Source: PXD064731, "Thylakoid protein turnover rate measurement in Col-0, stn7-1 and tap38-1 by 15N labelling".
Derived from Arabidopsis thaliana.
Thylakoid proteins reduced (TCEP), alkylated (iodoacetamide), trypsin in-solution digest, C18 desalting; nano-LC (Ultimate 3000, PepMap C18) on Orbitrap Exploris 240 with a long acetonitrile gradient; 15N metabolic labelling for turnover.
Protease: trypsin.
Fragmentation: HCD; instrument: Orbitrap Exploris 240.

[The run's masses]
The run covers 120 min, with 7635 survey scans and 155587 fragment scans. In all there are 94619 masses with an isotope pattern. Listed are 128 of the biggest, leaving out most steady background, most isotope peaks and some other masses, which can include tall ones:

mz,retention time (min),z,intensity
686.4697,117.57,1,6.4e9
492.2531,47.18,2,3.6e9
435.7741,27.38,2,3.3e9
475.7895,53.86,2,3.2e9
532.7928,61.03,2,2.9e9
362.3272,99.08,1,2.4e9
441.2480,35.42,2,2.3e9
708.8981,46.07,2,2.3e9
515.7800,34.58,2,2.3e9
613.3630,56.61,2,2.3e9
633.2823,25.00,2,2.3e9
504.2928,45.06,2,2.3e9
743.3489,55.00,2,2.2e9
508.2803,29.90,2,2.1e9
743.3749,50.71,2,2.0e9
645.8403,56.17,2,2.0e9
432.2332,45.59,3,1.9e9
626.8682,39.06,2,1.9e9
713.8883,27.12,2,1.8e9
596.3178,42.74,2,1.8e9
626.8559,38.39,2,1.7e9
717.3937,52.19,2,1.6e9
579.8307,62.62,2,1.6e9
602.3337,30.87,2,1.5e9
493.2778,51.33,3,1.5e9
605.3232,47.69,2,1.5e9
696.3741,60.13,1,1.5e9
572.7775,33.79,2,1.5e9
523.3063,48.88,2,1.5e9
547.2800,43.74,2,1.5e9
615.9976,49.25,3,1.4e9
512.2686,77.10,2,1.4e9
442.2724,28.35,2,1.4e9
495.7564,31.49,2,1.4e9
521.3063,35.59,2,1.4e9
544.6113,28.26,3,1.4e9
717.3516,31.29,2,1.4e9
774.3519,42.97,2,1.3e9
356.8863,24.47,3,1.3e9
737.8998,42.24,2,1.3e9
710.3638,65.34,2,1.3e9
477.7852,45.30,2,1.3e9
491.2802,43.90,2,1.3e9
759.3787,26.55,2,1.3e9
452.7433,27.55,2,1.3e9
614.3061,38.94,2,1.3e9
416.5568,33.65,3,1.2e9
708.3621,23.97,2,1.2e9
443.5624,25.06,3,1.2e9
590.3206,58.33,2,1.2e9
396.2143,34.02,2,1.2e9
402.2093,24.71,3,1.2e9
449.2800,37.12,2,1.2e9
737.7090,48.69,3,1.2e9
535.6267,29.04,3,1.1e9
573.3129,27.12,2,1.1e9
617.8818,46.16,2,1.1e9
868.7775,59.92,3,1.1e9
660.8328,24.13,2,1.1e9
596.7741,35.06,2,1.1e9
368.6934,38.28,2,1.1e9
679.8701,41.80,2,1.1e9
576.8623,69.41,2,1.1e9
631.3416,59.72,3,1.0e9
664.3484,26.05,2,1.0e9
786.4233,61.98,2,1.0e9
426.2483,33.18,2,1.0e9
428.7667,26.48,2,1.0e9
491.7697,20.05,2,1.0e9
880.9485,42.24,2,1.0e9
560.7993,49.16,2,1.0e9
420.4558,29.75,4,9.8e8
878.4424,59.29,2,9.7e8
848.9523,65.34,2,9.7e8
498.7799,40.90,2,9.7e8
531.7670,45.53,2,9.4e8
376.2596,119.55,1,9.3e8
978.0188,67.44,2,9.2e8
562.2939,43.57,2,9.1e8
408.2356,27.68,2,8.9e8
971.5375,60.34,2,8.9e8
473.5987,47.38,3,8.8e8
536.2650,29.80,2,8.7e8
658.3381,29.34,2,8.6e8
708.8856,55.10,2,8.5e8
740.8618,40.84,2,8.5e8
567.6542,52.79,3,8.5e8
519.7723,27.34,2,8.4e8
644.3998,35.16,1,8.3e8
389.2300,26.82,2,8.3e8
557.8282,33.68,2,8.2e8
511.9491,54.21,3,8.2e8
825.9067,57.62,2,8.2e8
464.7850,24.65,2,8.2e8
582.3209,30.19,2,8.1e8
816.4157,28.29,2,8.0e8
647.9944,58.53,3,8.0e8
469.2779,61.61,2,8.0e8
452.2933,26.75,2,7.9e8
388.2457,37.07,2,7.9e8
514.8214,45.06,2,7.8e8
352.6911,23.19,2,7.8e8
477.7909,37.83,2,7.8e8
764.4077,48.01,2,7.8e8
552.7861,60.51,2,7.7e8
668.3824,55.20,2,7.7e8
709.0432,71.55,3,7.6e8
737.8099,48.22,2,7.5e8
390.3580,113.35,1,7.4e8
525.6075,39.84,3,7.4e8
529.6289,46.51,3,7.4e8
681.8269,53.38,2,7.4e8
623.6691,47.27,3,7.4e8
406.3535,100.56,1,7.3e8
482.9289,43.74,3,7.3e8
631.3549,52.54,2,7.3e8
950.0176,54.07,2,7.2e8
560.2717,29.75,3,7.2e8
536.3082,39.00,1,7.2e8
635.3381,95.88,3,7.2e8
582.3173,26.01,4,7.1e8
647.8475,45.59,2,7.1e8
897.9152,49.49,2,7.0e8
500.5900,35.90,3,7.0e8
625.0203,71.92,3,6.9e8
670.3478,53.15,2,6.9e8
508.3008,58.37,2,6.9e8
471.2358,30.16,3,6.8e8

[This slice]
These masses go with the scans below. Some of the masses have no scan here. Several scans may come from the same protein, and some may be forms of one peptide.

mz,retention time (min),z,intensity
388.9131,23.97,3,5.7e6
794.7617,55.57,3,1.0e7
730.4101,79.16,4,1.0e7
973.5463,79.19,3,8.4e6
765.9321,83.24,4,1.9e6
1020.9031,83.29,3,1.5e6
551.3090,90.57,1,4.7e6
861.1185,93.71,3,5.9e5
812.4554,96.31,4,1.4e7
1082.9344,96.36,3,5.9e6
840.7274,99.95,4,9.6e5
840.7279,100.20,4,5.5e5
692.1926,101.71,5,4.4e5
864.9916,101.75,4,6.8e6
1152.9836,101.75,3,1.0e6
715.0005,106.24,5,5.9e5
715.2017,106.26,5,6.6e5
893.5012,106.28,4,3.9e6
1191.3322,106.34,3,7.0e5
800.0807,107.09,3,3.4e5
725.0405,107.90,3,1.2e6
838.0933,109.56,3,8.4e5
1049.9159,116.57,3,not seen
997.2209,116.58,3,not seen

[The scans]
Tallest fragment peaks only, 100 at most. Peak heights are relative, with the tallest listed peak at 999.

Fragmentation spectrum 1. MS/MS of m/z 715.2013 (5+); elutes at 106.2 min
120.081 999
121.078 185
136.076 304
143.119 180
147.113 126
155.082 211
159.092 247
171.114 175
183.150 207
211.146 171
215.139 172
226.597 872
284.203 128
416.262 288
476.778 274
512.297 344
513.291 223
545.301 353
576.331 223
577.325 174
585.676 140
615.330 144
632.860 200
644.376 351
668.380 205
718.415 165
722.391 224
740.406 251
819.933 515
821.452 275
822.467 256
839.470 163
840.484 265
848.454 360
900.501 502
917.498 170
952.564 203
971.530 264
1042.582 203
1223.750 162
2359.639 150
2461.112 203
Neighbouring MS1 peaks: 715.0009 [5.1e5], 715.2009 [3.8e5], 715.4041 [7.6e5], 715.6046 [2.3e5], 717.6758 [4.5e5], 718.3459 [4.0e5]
Marked peaks: y(4) = 416.262; y(5) = 545.301; y(6) = 644.376; y(9) = 900.501; y(10) = 971.530; y(11) = 1042.582; y(18)++ = 819.933; y(19)++ = 848.454; b(8) = 740.406; b(9) = 839.470; b(10) = 952.564; b(8)-H2O = 722.391; b(9)-H2O = 821.452
Sequences that fit:
- NPLVSAASVIAAGLAVGLASIGPGVGQGTAAGQAVEGIAR via the M+1 peak (good, 90%)

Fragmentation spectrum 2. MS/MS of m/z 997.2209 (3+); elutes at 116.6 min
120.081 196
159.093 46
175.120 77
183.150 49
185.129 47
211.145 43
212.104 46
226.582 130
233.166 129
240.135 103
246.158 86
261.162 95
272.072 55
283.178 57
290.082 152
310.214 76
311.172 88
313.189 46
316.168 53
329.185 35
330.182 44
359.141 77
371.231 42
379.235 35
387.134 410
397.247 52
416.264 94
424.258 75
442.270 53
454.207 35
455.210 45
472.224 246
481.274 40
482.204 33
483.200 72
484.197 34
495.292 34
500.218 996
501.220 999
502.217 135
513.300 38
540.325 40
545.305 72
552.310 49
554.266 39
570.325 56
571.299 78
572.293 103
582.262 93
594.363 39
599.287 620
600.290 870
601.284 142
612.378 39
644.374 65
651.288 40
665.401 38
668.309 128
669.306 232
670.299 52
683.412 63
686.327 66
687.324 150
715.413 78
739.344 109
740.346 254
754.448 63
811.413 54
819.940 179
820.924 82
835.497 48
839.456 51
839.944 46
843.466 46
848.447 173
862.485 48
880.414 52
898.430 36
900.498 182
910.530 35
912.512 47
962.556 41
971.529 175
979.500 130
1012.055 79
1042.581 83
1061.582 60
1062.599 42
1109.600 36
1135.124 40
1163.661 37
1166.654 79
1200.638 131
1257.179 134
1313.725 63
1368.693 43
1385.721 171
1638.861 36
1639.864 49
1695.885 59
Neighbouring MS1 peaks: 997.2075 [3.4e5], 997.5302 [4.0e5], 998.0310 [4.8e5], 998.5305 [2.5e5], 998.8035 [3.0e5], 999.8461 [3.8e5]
Marked peaks: y(1) = 175.120; y(2) = 246.158; y(4) = 416.264; y(5) = 545.305; y(6) = 644.374; y(7) = 715.413; y(8) = 843.466; y(9) = 900.498; y(10) = 971.529; y(11) = 1042.581; y(13) = 1200.638; y(15) = 1385.721; y(18) = 1638.861; y(18)++ = 819.940; y(19) = 1695.885; y(19)++ = 848.447; b(4) = 371.231; b(5) = 442.270; b(6) = 513.300; b(7) = 570.325; b(8) = 683.412; b(9) = 754.448; b(11) = 910.530; y(15)-NH3 = 1368.693; y(18)-NH3++ = 811.413; y(25)-H2O++ = 1109.600; b(3)-H2O = 240.135; b(5)-H2O = 424.258; b(6)-H2O = 495.292; b(7)-H2O = 552.310; b(8)-H2O = 665.401; int GPG = 212.104; int GPGV = 311.172; int IAAG = 313.189; int GLAS = 329.185; y(18) M+1 = 1639.864
Sequences that fit:
- ASVIAAGLAVGLASIGPGVGQGTAAGQAVEGIAR (firm, 99%)

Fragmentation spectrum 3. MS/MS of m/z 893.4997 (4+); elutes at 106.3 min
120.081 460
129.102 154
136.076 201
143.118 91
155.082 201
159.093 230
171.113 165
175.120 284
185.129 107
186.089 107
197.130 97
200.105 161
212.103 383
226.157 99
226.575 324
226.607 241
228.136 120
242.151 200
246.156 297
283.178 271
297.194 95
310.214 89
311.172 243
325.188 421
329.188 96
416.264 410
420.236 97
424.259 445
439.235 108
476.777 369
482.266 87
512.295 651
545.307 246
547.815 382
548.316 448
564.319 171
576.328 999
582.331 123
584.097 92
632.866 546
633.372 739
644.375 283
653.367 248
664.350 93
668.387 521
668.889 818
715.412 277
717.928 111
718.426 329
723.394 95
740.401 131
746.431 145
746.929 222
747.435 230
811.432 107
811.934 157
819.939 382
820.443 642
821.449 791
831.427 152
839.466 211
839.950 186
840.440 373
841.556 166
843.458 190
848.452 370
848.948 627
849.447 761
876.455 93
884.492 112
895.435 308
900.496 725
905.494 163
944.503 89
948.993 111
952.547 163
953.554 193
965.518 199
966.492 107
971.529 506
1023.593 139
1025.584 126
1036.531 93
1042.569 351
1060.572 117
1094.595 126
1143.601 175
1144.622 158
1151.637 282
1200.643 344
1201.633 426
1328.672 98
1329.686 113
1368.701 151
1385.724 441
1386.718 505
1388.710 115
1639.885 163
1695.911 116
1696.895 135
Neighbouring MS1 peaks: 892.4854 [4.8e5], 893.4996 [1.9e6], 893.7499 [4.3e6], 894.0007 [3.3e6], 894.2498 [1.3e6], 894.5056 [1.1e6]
Relative to scan 2, the neutral mass is about 581.33 Da heavier. The peaks in common include that scan's y(9), y(10), y(11), y(13), y(15), y(18)++, y(19) and y(19)++. Moved by the same mass: that scan's b(4) to 952.547 (b(10) here), b(5) to 1023.593 (b(11) here), b(7) to 1151.637 (b(13) here).
Marked peaks: y(1) = 175.120; y(2) = 246.156; y(4) = 416.264; y(5) = 545.307; y(6) = 644.375; y(7) = 715.412; y(8) = 843.458; y(9) = 900.496; y(10) = 971.529; y(11) = 1042.569; y(12) = 1143.601; y(13) = 1200.643; y(14) = 1328.672; y(15) = 1385.724; y(18)++ = 819.939; y(19) = 1695.911; y(19)++ = 848.452; b(2) = 212.103; b(3) = 325.188; b(4) = 424.259; b(6) = 582.331; b(7) = 653.367; b(8) = 740.401; b(9) = 839.466; b(10) = 952.547; b(11) = 1023.593; b(13) = 1151.637; y(15)-NH3 = 1368.701; y(18)-NH3++ = 811.432; y(19)-NH3++ = 839.950; y(24)-NH3++ = 1060.572; b(6)-H2O = 564.319; b(9)-H2O = 821.449; a(3) = 297.194; int AAG = 200.105; int AVG = 228.136; int AGL = 242.151; int PLV = 310.214; int GPGV = 311.172; int PGVGQ = 439.235; y(18)-NH3++ M+1 = 811.934; y(18)++ M+1 = 820.443; y(19)++ M+1 = 848.948; y(19)++ M+2 = 849.447; b(10) M+1 = 953.554; y(14) M+1 = 1329.686; y(15) M+1 = 1386.718
Sequences that fit:
- NPLVSAASVIAAGLAVGLASIGPGVGQGTAAGQAVEGIAR (firm, 98%)

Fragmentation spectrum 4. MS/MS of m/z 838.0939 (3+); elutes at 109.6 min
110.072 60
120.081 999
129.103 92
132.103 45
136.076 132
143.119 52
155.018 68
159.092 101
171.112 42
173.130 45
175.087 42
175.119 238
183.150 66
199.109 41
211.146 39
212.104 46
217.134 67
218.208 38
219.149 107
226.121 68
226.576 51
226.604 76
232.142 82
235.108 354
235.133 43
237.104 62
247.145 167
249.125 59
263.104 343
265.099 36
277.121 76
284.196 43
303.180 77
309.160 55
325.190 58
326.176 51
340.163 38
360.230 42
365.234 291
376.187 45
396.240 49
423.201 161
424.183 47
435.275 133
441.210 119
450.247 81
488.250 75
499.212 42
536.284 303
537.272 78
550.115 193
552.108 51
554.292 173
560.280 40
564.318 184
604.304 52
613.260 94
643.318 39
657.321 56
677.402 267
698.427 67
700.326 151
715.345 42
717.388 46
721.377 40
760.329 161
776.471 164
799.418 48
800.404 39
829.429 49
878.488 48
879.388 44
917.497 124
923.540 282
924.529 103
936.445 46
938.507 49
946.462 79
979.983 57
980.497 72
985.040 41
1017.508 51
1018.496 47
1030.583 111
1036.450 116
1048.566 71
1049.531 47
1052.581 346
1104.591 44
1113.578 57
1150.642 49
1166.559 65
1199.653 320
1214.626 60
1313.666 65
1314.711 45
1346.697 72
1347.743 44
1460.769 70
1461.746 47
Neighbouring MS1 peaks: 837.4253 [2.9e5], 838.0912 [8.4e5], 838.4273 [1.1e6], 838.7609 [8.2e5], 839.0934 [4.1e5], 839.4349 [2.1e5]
Marked peaks: y(1) = 175.119; y(3) = 435.275; y(4) = 564.318; y(5) = 677.402; y(6) = 776.471; y(7) = 923.540; y(8) = 1052.581; y(9) = 1199.653; y(11) = 1460.769; y(16)++ = 979.983; b(2) = 212.104; b(3) = 340.163; b(4) = 441.210; b(5) = 554.292; b(11) = 1166.559; b(4)-H2O = 423.201; b(4)-NH3 = 424.183; b(5)-H2O = 536.284; b(5)-NH3 = 537.272; int PT-CO = 171.112; int IP-CO = 183.150; int PT = 199.109; int IP = 211.146; int FV-CO = 219.149; int PQ = 226.121; int FV = 247.145; int FE-CO = 249.125; int FE = 277.121; int FVL = 360.230; int EFV = 376.187; int PTDGQN = 613.260; immonium F = 120.081
Sequences that fit:
- NPQTIPTDGQNFFEFVLEFIR (firm, 99%)

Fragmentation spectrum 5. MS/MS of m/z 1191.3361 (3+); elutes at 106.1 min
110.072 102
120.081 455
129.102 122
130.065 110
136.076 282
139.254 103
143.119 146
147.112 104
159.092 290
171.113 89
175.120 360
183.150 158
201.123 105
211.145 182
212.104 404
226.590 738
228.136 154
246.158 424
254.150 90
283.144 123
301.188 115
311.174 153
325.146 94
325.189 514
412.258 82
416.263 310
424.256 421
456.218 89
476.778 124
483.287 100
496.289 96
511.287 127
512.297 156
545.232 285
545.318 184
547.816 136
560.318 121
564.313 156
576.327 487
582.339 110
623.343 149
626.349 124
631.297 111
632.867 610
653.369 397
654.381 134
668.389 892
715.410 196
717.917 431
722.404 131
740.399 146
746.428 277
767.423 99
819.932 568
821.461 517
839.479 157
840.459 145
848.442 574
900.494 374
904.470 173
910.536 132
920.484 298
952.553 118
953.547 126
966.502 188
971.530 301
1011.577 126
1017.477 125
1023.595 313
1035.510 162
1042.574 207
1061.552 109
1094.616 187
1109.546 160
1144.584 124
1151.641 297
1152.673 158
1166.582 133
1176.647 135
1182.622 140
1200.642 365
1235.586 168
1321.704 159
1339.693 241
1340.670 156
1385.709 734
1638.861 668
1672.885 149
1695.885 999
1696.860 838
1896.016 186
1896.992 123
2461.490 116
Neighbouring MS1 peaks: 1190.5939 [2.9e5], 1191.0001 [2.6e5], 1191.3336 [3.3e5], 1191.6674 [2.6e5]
Marked peaks: y(1) = 175.120; y(2) = 246.158; y(4) = 416.263; y(7) = 715.410; y(9) = 900.494; y(10) = 971.530; y(11) = 1042.574; y(13) = 1200.642; y(15) = 1385.709; y(18) = 1638.861; y(18)++ = 819.932; y(19) = 1695.885; y(19)++ = 848.442; y(21) = 1896.016; b(2) = 212.104; b(3) = 325.189; b(4) = 424.256; b(5) = 511.287; b(7) = 653.369; b(8) = 740.399; b(9) = 839.479; b(10) = 952.553; b(11) = 1023.595; b(12) = 1094.616; b(13) = 1151.641; y(13)-H2O = 1182.622; b(6)-H2O = 564.313; b(9)-H2O = 821.461; int GL-CO = 143.119; int GL = 171.113; int PL-CO = 183.150; int SI = 201.123; int PL = 211.145; int AVG = 228.136; int PGV = 254.150; int GPGV = 311.174
Sequences that fit:
- NPLVSAASVIAAGLAVGLASIGPGVGQGTAAGQAVEGIAR via the M+1 peak (firm, 99%)

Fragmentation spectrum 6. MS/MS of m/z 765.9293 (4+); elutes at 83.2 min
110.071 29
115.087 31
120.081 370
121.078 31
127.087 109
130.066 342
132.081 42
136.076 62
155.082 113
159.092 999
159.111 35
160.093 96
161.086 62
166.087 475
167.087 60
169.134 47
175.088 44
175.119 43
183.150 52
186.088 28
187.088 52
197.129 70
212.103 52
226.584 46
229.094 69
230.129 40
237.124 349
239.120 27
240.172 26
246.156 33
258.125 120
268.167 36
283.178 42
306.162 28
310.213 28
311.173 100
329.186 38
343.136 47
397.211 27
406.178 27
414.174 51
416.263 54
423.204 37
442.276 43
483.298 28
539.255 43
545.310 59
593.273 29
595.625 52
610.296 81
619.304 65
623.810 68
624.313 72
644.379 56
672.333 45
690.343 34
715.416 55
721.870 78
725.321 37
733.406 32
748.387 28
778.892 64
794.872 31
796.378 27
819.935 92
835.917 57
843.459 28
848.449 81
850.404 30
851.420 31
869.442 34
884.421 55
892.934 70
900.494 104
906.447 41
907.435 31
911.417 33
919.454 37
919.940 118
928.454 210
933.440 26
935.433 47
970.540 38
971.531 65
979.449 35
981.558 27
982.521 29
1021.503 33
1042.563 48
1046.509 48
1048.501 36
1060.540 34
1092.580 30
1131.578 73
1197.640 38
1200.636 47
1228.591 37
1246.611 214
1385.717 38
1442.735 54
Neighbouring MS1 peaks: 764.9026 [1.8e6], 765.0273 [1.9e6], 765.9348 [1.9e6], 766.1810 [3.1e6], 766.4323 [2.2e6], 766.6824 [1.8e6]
Relative to scan 2, this peptide measures about 71.05 Da heavier. Shared peaks include scan 2's y(8), y(9), y(10), y(11), y(13), y(15), y(18)++ and y(19)++. Shifted by that mass: scan 2's b(11) to 981.558 (b(12) here).
Marked peaks: y(1) = 175.119; y(2) = 246.156; y(4) = 416.263; y(5) = 545.310; y(6) = 644.379; y(7) = 715.416; y(8) = 843.459; y(9) = 900.494; y(10) = 971.531; y(11) = 1042.563; y(13) = 1200.636; y(15) = 1385.717; y(18)++ = 819.935; y(19)++ = 848.449; b(4) = 329.186; b(12) = 981.558; y(24)-NH3++ = 1060.540; b(3)-H2O = 212.103; b(4)-H2O = 311.173; a(2) = 115.087
Sequences that fit:
- AASVIAAGLAVGLASIGPGVGQGTAAGQAVEGIAR (good, 90%)

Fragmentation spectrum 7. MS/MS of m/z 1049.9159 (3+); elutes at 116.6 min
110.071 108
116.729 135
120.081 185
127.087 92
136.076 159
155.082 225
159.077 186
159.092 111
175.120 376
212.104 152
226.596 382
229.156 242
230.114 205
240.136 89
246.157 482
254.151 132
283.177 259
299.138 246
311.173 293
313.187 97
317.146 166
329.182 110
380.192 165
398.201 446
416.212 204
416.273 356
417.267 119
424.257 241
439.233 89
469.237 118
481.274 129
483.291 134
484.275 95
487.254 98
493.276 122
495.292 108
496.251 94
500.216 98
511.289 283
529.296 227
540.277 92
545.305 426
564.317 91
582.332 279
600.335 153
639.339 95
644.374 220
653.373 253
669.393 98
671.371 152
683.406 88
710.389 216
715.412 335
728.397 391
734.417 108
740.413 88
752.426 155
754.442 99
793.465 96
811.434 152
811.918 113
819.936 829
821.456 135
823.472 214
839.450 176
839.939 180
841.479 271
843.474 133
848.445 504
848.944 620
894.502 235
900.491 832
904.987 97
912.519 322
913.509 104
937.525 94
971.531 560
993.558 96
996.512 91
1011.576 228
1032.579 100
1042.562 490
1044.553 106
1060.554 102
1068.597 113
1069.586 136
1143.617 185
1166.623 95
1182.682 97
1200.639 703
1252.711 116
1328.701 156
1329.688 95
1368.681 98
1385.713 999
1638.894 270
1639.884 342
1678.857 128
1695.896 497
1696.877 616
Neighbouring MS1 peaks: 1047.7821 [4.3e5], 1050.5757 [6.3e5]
Against scan 6, the neutral mass is about 87.04 Da heavier. Recurring here: scan 6's y(8), y(9), y(10), y(11), y(13), y(15), y(18)++ and y(19)++. Moved by the same mass: scan 6's b(12) to 1068.597 (b(13) here).
Marked peaks: y(1) = 175.120; y(2) = 246.157; y(5) = 545.305; y(6) = 644.374; y(7) = 715.412; y(8) = 843.474; y(9) = 900.491; y(10) = 971.531; y(11) = 1042.562; y(12) = 1143.617; y(13) = 1200.639; y(14) = 1328.701; y(15) = 1385.713; y(18)++ = 819.936; y(19) = 1695.896; y(19)++ = 848.445; y(20)++ = 904.987; b(2) = 159.077; b(3) = 230.114; b(4) = 317.146; b(5) = 416.212; b(6) = 529.296; b(7) = 600.335; b(8) = 671.371; b(9) = 728.397; b(10) = 841.479; b(11) = 912.519; b(12) = 1011.576; b(13) = 1068.597; y(15)-NH3 = 1368.681; y(19)-NH3 = 1678.857; y(19)-H2O++ = 839.450; y(19)-NH3++ = 839.939; y(24)-NH3++ = 1060.554; b(3)-H2O = 212.104; b(4)-H2O = 299.138; b(5)-H2O = 398.201; b(6)-H2O = 511.289; b(7)-H2O = 582.332; b(8)-H2O = 653.373; b(9)-H2O = 710.389; b(10)-H2O = 823.472; b(11)-H2O = 894.502; int GP-CO = 127.087; int GP = 155.082; int PGV = 254.151; int GPGV = 311.173; int IAAG = 313.187; int AASV = 329.182; int PGVGQ = 439.233; int PGVGQG = 496.251; y(19)++ M+1 = 848.944
Sequences that fit:
- SAASVIAAGLAVGLASIGPGVGQGTAAGQAVEGIAR (firm, 99%)

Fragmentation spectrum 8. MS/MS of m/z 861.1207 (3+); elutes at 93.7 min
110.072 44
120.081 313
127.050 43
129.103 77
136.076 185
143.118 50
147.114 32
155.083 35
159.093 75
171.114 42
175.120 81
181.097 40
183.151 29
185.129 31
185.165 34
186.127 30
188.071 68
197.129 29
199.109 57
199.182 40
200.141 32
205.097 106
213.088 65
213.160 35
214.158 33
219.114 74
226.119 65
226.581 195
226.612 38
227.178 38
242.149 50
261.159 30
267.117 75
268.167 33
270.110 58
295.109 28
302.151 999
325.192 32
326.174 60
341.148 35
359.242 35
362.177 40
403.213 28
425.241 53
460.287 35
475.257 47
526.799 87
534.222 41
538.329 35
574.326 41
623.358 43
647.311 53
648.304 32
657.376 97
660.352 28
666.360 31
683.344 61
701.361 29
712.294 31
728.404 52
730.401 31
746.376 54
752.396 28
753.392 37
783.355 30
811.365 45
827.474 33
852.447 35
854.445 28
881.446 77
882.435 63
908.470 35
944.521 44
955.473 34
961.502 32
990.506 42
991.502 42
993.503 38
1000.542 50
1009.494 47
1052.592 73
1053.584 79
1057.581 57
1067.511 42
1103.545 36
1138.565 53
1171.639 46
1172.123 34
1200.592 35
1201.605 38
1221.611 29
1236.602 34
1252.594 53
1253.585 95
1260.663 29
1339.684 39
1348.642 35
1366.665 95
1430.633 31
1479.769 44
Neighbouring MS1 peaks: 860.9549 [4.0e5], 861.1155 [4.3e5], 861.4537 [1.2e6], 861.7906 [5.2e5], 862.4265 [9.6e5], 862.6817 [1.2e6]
Marked peaks: y(1) = 175.120; y(3) = 359.242; y(4) = 460.287; y(5) = 623.358; y(6) = 752.396; y(7) = 881.446; y(8) = 1009.494; y(10) = 1252.594; y(11)++ = 683.344; b(2) = 295.109; b(9) = 990.506; y(8)-H2O = 991.502; y(11)-NH3 = 1348.642; a(2) = 267.117; immonium Y = 136.076
Sequences that fit:
- YMTGLPDIVIILDQQEEYTALR (good, 90%)

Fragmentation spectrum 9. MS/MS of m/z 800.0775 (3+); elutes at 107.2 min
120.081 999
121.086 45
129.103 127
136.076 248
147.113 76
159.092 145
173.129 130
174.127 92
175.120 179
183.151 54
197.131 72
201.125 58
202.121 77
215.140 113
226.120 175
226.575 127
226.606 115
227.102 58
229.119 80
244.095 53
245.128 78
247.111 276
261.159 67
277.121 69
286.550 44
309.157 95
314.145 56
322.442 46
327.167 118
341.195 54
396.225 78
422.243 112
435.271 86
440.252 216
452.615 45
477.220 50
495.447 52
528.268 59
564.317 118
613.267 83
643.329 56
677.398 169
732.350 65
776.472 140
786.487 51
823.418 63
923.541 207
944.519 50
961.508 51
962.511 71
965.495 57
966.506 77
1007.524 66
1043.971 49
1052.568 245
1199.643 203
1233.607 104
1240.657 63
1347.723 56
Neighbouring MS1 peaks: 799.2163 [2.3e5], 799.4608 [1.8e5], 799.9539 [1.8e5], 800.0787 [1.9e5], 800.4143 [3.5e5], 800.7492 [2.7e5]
Compared with scan 4, this peptide measures about 114.05 Da lighter. Recurring here: scan 4's y(1), y(3), y(4), y(5), y(6), y(7), y(8) and y(9). Moved by the same mass: scan 4's b(3) to 226.120 (b(2) here), b(4) to 327.167 (b(3) here), b(5) to 440.252 (b(4) here).
Marked peaks: y(1) = 175.120; y(3) = 435.271; y(4) = 564.317; y(5) = 677.398; y(6) = 776.472; y(7) = 923.541; y(8) = 1052.568; y(9) = 1199.643; y(13)++ = 823.418; b(2) = 226.120; b(3) = 327.167; b(4) = 440.252; b(3)-H2O = 309.157; b(4)-H2O = 422.243; int TI-H2O = 197.131; int TI = 215.140; int FI = 261.159; int FE = 277.121; immonium F = 120.081
Sequences that fit:
- PQTIPTDGQNFFEFVLEFIR (firm, 99%)

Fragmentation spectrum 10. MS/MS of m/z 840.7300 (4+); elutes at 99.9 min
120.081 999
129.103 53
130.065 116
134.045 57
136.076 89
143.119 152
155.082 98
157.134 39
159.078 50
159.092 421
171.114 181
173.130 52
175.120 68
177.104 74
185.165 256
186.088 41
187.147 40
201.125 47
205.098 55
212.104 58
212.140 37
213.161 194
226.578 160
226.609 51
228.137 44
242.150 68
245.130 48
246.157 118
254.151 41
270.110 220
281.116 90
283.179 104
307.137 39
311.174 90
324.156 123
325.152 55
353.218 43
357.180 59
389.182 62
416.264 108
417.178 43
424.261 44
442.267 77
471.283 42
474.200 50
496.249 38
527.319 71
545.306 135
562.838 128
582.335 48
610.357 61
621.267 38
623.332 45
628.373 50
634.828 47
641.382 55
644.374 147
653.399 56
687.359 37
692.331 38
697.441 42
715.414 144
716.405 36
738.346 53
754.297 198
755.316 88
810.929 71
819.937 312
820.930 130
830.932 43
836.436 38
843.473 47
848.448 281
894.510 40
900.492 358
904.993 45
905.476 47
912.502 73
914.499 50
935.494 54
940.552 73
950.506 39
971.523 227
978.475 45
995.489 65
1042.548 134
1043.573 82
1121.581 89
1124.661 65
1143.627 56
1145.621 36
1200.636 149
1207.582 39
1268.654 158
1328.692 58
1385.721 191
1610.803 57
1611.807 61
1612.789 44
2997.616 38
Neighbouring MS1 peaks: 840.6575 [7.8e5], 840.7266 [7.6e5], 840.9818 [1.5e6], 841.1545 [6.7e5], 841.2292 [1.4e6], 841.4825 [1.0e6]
Against scan 3, this peptide measures about 211.08 Da lighter. Recurring here: that scan's y(8), y(9), y(10), y(13), y(14), y(15), y(18)++ and y(19)++. Moved by the same mass: that scan's b(9) to 628.373 (b(7) here), b(13) to 940.552 (b(11) here).
Marked peaks: y(1) = 175.120; y(2) = 246.157; y(4) = 416.264; y(5) = 545.306; y(6) = 644.374; y(7) = 715.414; y(8) = 843.473; y(9) = 900.492; y(10) = 971.523; y(12) = 1143.627; y(13) = 1200.636; y(14) = 1328.692; y(15) = 1385.721; y(18)++ = 819.937; y(19)++ = 848.448; y(20)++ = 904.993; b(2) = 213.161; b(5) = 442.267; b(7) = 628.373; b(11) = 940.552; b(13) = 1124.661; y(18)-H2O++ = 810.929; y(26)-NH3++ = 1145.621; b(4)-H2O = 353.218; b(5)-H2O = 424.261; b(7)-H2O = 610.357; a(2) = 185.165; int GPG = 212.104; int AVG = 228.137; int AGL = 242.150; int PGV = 254.151; int GPGV = 311.174; int AVEG = 357.180
Sequences that fit:
- LVSAASVIAAGLAVGLASIGPGVGQGTAAGQAVEGIAR (firm, 99%)

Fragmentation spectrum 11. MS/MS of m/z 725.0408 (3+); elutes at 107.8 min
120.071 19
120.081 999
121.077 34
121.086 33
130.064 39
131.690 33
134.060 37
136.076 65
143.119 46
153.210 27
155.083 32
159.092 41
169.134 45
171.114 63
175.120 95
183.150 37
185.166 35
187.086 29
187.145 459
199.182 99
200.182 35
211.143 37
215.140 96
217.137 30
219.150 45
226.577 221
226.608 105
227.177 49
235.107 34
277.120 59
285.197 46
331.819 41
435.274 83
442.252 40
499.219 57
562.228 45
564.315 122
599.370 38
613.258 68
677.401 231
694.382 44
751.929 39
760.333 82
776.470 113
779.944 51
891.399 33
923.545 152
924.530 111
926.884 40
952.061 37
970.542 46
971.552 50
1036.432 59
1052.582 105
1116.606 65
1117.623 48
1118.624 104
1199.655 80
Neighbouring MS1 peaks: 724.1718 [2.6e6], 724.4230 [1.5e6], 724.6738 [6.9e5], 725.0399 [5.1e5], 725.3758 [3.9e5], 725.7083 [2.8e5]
Compared with scan 9, the neutral mass is about 225.11 Da lighter. Shared peaks include that scan's y(1), y(3), y(4), y(5), y(6), y(7), y(8) and y(9). Shifted by that mass: that scan's b(4) to 215.140 (b(2) here).
Marked peaks: y(1) = 175.120; y(3) = 435.274; y(4) = 564.315; y(5) = 677.401; y(6) = 776.470; y(7) = 923.545; y(8) = 1052.582; y(9) = 1199.655; b(2) = 215.140; a(2) = 187.145; int IP-CO = 183.150; int IP = 211.143; int FE = 277.120; int PTDGQ = 499.219; int PTDGQN = 613.258; immonium F = 120.081; immonium F M+1 = 121.086
Sequences that fit:
- TIPTDGQNFFEFVLEFIR (firm, 99%)

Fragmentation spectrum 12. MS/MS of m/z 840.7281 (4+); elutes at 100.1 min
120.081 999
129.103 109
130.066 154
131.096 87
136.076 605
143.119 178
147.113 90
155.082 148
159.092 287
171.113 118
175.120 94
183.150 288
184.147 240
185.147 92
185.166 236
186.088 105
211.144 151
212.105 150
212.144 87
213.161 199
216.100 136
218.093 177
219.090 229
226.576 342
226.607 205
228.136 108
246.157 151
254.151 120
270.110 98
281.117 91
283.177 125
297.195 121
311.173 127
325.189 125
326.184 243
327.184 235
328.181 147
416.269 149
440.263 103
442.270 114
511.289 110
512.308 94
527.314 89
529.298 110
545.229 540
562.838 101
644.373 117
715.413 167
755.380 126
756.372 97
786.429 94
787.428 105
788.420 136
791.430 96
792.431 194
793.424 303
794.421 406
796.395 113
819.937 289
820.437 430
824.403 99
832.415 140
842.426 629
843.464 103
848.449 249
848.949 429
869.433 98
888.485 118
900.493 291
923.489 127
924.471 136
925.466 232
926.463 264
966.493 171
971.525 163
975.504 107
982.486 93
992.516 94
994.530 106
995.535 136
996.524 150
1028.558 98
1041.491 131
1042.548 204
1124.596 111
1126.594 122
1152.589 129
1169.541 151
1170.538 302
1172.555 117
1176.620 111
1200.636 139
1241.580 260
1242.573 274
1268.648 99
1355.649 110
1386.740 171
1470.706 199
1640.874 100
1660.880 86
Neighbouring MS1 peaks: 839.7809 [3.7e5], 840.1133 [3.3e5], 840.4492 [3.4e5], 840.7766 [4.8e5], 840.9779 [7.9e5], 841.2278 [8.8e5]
Same precursor as scan 10 and at about the same time. The peaks in common include that scan's y(6), y(7), y(8), y(9), y(10), y(13), y(18)++ and y(19)++.
Marked peaks: y(1) = 175.120; y(2) = 246.157; y(4) = 416.269; y(6) = 644.373; y(7) = 715.413; y(8) = 843.464; y(9) = 900.493; y(10) = 971.525; y(13) = 1200.636; y(18)++ = 819.937; y(19)++ = 848.449; b(2) = 213.161; b(5) = 442.270; b(6) = 529.298; y(12)-NH3 = 1126.594; y(22)-NH3++ = 975.504; b(6)-H2O = 511.289; a(2) = 185.166; y(18)++ M+1 = 820.437; y(19)++ M+1 = 848.949
Sequences that fit:
- LVSAASVIAAGLAVGLASIGPGVGQGTAAGQAVEGIAR (good, 90%)

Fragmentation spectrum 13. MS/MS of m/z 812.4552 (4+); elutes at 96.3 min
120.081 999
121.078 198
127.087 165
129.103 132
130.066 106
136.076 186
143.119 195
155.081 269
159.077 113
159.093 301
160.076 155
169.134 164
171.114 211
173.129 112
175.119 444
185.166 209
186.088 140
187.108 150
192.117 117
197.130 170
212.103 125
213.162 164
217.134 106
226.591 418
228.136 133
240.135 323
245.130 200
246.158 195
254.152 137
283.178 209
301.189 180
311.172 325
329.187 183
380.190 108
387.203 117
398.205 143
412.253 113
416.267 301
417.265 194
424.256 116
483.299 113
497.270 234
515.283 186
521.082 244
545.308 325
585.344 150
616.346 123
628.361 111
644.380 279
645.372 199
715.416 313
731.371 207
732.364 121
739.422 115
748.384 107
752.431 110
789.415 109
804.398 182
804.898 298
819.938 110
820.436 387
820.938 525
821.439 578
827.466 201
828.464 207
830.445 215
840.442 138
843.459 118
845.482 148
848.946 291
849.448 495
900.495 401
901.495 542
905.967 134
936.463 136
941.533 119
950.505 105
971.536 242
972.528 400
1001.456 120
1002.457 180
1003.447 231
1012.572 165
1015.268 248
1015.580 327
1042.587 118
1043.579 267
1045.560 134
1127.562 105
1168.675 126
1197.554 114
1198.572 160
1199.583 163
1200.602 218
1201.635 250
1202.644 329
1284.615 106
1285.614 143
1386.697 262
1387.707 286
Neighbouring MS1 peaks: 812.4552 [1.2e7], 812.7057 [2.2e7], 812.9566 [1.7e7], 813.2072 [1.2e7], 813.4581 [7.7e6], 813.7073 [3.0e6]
Compared with scan 7, this peptide measures about 99.07 Da heavier. Shared peaks include that scan's y(2), y(5), y(6), y(7), y(8), y(9), y(10) and y(18)++. Shifted by that mass: that scan's b(3) to 329.187 (b(4) here), b(5) to 515.283 (b(6) here), b(6) to 628.361 (b(7) here), b(9) to 827.466 (b(10) here).
Marked peaks: y(1) = 175.119; y(2) = 246.158; y(4) = 416.267; y(5) = 545.308; y(6) = 644.380; y(7) = 715.416; y(8) = 843.459; y(9) = 900.495; y(10) = 971.536; y(11) = 1042.587; y(18)++ = 819.938; b(2) = 187.108; b(4) = 329.187; b(6) = 515.283; b(7) = 628.361; b(10) = 827.466; b(3)-H2O = 240.135; b(4)-H2O = 311.172; b(5)-H2O = 398.205; b(6)-H2O = 497.270; b(9)-H2O = 752.431; a(4) = 301.189; int GPG = 212.103; int AVG = 228.136; int PGV = 254.152; b(10) M+1 = 828.464
Sequences that fit:
- VSAASVIAAGLAVGLASIGPGVGQGTAAGQAVEGIAR (good, 90%)

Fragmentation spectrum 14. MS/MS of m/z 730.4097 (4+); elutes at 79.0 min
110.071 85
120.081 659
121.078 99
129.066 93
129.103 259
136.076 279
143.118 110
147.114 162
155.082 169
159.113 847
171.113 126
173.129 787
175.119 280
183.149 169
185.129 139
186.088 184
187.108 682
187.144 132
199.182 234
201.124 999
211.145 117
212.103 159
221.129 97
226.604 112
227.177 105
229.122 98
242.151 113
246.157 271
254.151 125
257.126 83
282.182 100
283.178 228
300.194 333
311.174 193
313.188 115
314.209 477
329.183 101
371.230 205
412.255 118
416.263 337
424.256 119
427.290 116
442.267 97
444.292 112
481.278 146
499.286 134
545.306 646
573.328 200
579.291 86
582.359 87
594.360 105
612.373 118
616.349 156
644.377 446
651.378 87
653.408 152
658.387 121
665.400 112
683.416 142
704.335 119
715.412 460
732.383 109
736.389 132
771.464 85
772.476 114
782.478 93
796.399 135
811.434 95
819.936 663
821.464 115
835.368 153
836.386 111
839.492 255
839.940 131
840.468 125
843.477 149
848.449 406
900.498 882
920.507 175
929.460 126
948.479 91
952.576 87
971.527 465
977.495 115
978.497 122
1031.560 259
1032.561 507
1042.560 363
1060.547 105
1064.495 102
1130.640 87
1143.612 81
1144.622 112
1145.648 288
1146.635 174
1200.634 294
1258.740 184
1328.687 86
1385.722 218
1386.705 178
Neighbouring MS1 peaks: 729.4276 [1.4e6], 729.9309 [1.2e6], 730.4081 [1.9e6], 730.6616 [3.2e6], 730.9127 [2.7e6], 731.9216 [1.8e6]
Compared with scan 2, this peptide measures about 71.03 Da lighter. Shared peaks include scan 2's y(8), y(9), y(10), y(11), y(13), y(15), y(18)++ and y(19)++. Shifted by that mass: scan 2's b(4) to 300.194 (b(3) here), b(5) to 371.230 (b(4) here), b(6) to 442.267 (b(5) here), b(7) to 499.286 (b(6) here), b(8) to 612.373 (b(7) here).
Marked peaks: y(1) = 175.119; y(2) = 246.157; y(4) = 416.263; y(5) = 545.306; y(6) = 644.377; y(7) = 715.412; y(8) = 843.477; y(9) = 900.498; y(10) = 971.527; y(11) = 1042.560; y(12) = 1143.612; y(13) = 1200.634; y(14) = 1328.687; y(15) = 1385.722; y(18)++ = 819.936; y(19)++ = 848.449; b(2) = 187.108; b(3) = 300.194; b(4) = 371.230; b(5) = 442.267; b(6) = 499.286; b(7) = 612.373; b(8) = 683.416; b(9) = 782.478; b(10) = 839.492; b(11) = 952.576; y(18)-NH3++ = 811.434; y(19)-NH3++ = 839.940; y(23)-H2O++ = 1031.560; y(24)-NH3++ = 1060.547; b(3)-H2O = 282.182; b(5)-H2O = 424.256; b(6)-H2O = 481.278; b(7)-H2O = 594.360; b(8)-H2O = 665.400; a(2) = 159.113; int AG = 129.066; int GL-CO = 143.118; int GP = 155.082; int GL = 171.113; int SI-CO = 173.129; int IA = 185.129; int GQ = 186.088; int SI = 201.124; int GPG = 212.103; int AGL = 242.151; int PGV = 254.151; int AGQ = 257.126; int GPGV = 311.174; int IAAG = 313.188; int GLAS = 329.183; y(12) M+1 = 1144.622
Sequences that fit:
- SVIAAGLAVGLASIGPGVGQGTAAGQAVEGIAR (firm, 99%)

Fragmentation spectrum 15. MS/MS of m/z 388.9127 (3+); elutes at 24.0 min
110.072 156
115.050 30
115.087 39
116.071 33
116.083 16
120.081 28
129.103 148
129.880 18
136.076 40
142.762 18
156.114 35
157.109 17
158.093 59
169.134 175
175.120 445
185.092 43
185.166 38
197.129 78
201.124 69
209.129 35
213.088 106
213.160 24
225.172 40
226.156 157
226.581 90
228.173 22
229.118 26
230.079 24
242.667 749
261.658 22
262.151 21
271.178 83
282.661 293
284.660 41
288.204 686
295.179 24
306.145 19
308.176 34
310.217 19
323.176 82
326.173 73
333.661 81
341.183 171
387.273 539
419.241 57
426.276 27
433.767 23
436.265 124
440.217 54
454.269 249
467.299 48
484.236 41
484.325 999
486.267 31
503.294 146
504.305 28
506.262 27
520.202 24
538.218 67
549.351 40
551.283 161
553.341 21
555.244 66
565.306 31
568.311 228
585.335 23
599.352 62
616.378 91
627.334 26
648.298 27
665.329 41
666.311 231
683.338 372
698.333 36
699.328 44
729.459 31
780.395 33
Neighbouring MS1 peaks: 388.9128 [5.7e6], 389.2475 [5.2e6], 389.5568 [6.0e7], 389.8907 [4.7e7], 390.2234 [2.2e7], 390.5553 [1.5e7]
Marked peaks: y(1) = 175.120; y(4) = 503.294; y(5) = 616.378; y(6) = 729.459; y(7)++ = 433.767; b(4) = 436.265; b(5) = 549.351; y(1)-H2O = 157.109; y(1)-NH3 = 158.093; y(4)-NH3 = 486.267; y(5)-NH3 = 599.352; b(4)-NH3 = 419.241; immonium H = 110.072
Sequences that fit:
- KGIHIINLTR (good, 85%)

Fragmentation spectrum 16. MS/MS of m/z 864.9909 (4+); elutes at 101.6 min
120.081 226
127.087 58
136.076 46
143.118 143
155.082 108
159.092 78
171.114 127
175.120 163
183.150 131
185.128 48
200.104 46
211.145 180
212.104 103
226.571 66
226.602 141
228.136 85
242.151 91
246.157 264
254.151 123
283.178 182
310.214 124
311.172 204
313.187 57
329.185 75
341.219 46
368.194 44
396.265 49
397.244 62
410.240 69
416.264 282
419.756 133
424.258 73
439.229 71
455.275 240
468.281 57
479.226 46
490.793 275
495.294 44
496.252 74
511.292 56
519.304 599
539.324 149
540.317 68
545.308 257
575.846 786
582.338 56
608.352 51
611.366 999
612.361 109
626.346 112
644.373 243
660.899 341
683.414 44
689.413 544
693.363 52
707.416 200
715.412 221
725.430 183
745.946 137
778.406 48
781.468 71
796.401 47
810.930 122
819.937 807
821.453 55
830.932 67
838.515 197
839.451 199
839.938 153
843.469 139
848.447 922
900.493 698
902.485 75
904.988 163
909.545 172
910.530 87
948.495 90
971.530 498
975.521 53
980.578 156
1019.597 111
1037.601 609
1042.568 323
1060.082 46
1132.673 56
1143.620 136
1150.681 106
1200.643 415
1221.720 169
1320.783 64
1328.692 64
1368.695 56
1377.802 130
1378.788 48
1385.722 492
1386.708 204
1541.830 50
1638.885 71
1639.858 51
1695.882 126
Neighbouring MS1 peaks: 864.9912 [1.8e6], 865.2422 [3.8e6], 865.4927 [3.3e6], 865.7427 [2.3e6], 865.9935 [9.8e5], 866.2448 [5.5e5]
Against scan 10, the neutral mass is about 97.04 Da heavier. Recurring here: that scan's y(10), y(12), y(13), y(14), y(15), y(18)++, y(19)++ and y(20)++. Shifted by that mass: that scan's b(5) to 539.324 (b(6) here), b(7) to 725.430 (b(8) here), b(11) to 1037.601 (b(12) here), b(13) to 1221.720 (b(14) here).
Marked peaks: y(1) = 175.120; y(2) = 246.157; y(4) = 416.264; y(5) = 545.308; y(6) = 644.373; y(7) = 715.412; y(8) = 843.469; y(9) = 900.493; y(10) = 971.530; y(11) = 1042.568; y(12) = 1143.620; y(13) = 1200.643; y(14) = 1328.692; y(15) = 1385.722; y(15)++ = 693.363; y(17) = 1541.830; y(18) = 1638.885; y(18)++ = 819.937; y(19) = 1695.882; y(19)++ = 848.447; y(20)++ = 904.988; y(21)++ = 948.495; b(2) = 211.145; b(3) = 310.214; b(4) = 397.244; b(5) = 468.281; b(6) = 539.324; b(7) = 626.346; b(8) = 725.430; b(9) = 838.515; b(10) = 909.545; b(11) = 980.578; b(12) = 1037.601; b(13) = 1150.681; b(14) = 1221.720; b(15) = 1320.783; b(16) = 1377.802; y(15)-NH3 = 1368.695; y(18)-H2O++ = 810.930; y(19)-H2O++ = 839.451; y(19)-NH3++ = 839.938; y(22)-NH3++ = 975.521; y(24)-H2O++ = 1060.082; b(7)-H2O = 608.352; b(8)-H2O = 707.416; b(12)-H2O = 1019.597; b(13)-H2O = 1132.673; a(2) = 183.150; int GP-CO = 127.087; int GL-CO = 143.118; int GP = 155.082; int GL = 171.114; int IA = 185.128; int QA = 200.104; int GPG = 212.104; int AVG = 228.136; int AGL = 242.151; int PGV = 254.151; int GPGV = 311.172; int IAAG = 313.187; int VSAA = 329.185; int GLAV = 341.219; int PGVGQ = 439.229; int PGVGQG = 496.252
Sequences that fit:
- PLVSAASVIAAGLAVGLASIGPGVGQGTAAGQAVEGIAR (firm, 99%)

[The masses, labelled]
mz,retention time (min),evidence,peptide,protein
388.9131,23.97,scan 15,KGIHIINLTR,rps2
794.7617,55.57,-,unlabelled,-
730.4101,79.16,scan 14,SVIAAGLAVGLASIGPGVGQGTAAGQAVEGIAR,rps2
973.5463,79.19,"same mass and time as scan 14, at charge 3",SVIAAGLAVGLASIGPGVGQGTAAGQAVEGIAR,rps2
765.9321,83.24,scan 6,AASVIAAGLAVGLASIGPGVGQGTAAGQAVEGIAR,rps2
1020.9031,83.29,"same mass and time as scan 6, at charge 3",AASVIAAGLAVGLASIGPGVGQGTAAGQAVEGIAR,rps2
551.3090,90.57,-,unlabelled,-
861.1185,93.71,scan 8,YMTGLPDIVIILDQQEEYTALR,rps2
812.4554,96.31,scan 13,VSAASVIAAGLAVGLASIGPGVGQGTAAGQAVEGIAR,rps2
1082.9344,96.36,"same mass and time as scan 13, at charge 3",VSAASVIAAGLAVGLASIGPGVGQGTAAGQAVEGIAR,rps2
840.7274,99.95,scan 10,LVSAASVIAAGLAVGLASIGPGVGQGTAAGQAVEGIAR,rps2
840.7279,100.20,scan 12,LVSAASVIAAGLAVGLASIGPGVGQGTAAGQAVEGIAR,rps2
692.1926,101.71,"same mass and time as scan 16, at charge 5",PLVSAASVIAAGLAVGLASIGPGVGQGTAAGQAVEGIAR,rps2
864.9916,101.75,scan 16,PLVSAASVIAAGLAVGLASIGPGVGQGTAAGQAVEGIAR,rps2
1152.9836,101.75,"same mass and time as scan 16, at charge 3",PLVSAASVIAAGLAVGLASIGPGVGQGTAAGQAVEGIAR,rps2
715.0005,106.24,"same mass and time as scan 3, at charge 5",NPLVSAASVIAAGLAVGLASIGPGVGQGTAAGQAVEGIAR,rps2
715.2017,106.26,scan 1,NPLVSAASVIAAGLAVGLASIGPGVGQGTAAGQAVEGIAR via the M+1 peak,rps2
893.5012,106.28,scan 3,NPLVSAASVIAAGLAVGLASIGPGVGQGTAAGQAVEGIAR,rps2
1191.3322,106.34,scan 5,NPLVSAASVIAAGLAVGLASIGPGVGQGTAAGQAVEGIAR via the M+1 peak,rps2
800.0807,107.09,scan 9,PQTIPTDGQNFFEFVLEFIR,rps2
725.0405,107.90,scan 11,TIPTDGQNFFEFVLEFIR,rps2
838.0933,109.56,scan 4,NPQTIPTDGQNFFEFVLEFIR,rps2
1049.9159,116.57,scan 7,SAASVIAAGLAVGLASIGPGVGQGTAAGQAVEGIAR,rps2
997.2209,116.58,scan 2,ASVIAAGLAVGLASIGPGVGQGTAAGQAVEGIAR,rps2

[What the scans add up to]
- Scans 1, 2, 3, 4, 5, 6, 7, 8, 9, 10, 11, 12, 13, 14, 15 and 16: 13 peptides of Small ribosomal subunit protein uS2c (rps2, A0A7G2FND8). These scans cover residues 40-49, 157-178, 234-254 and 260-299 of its 319 residues.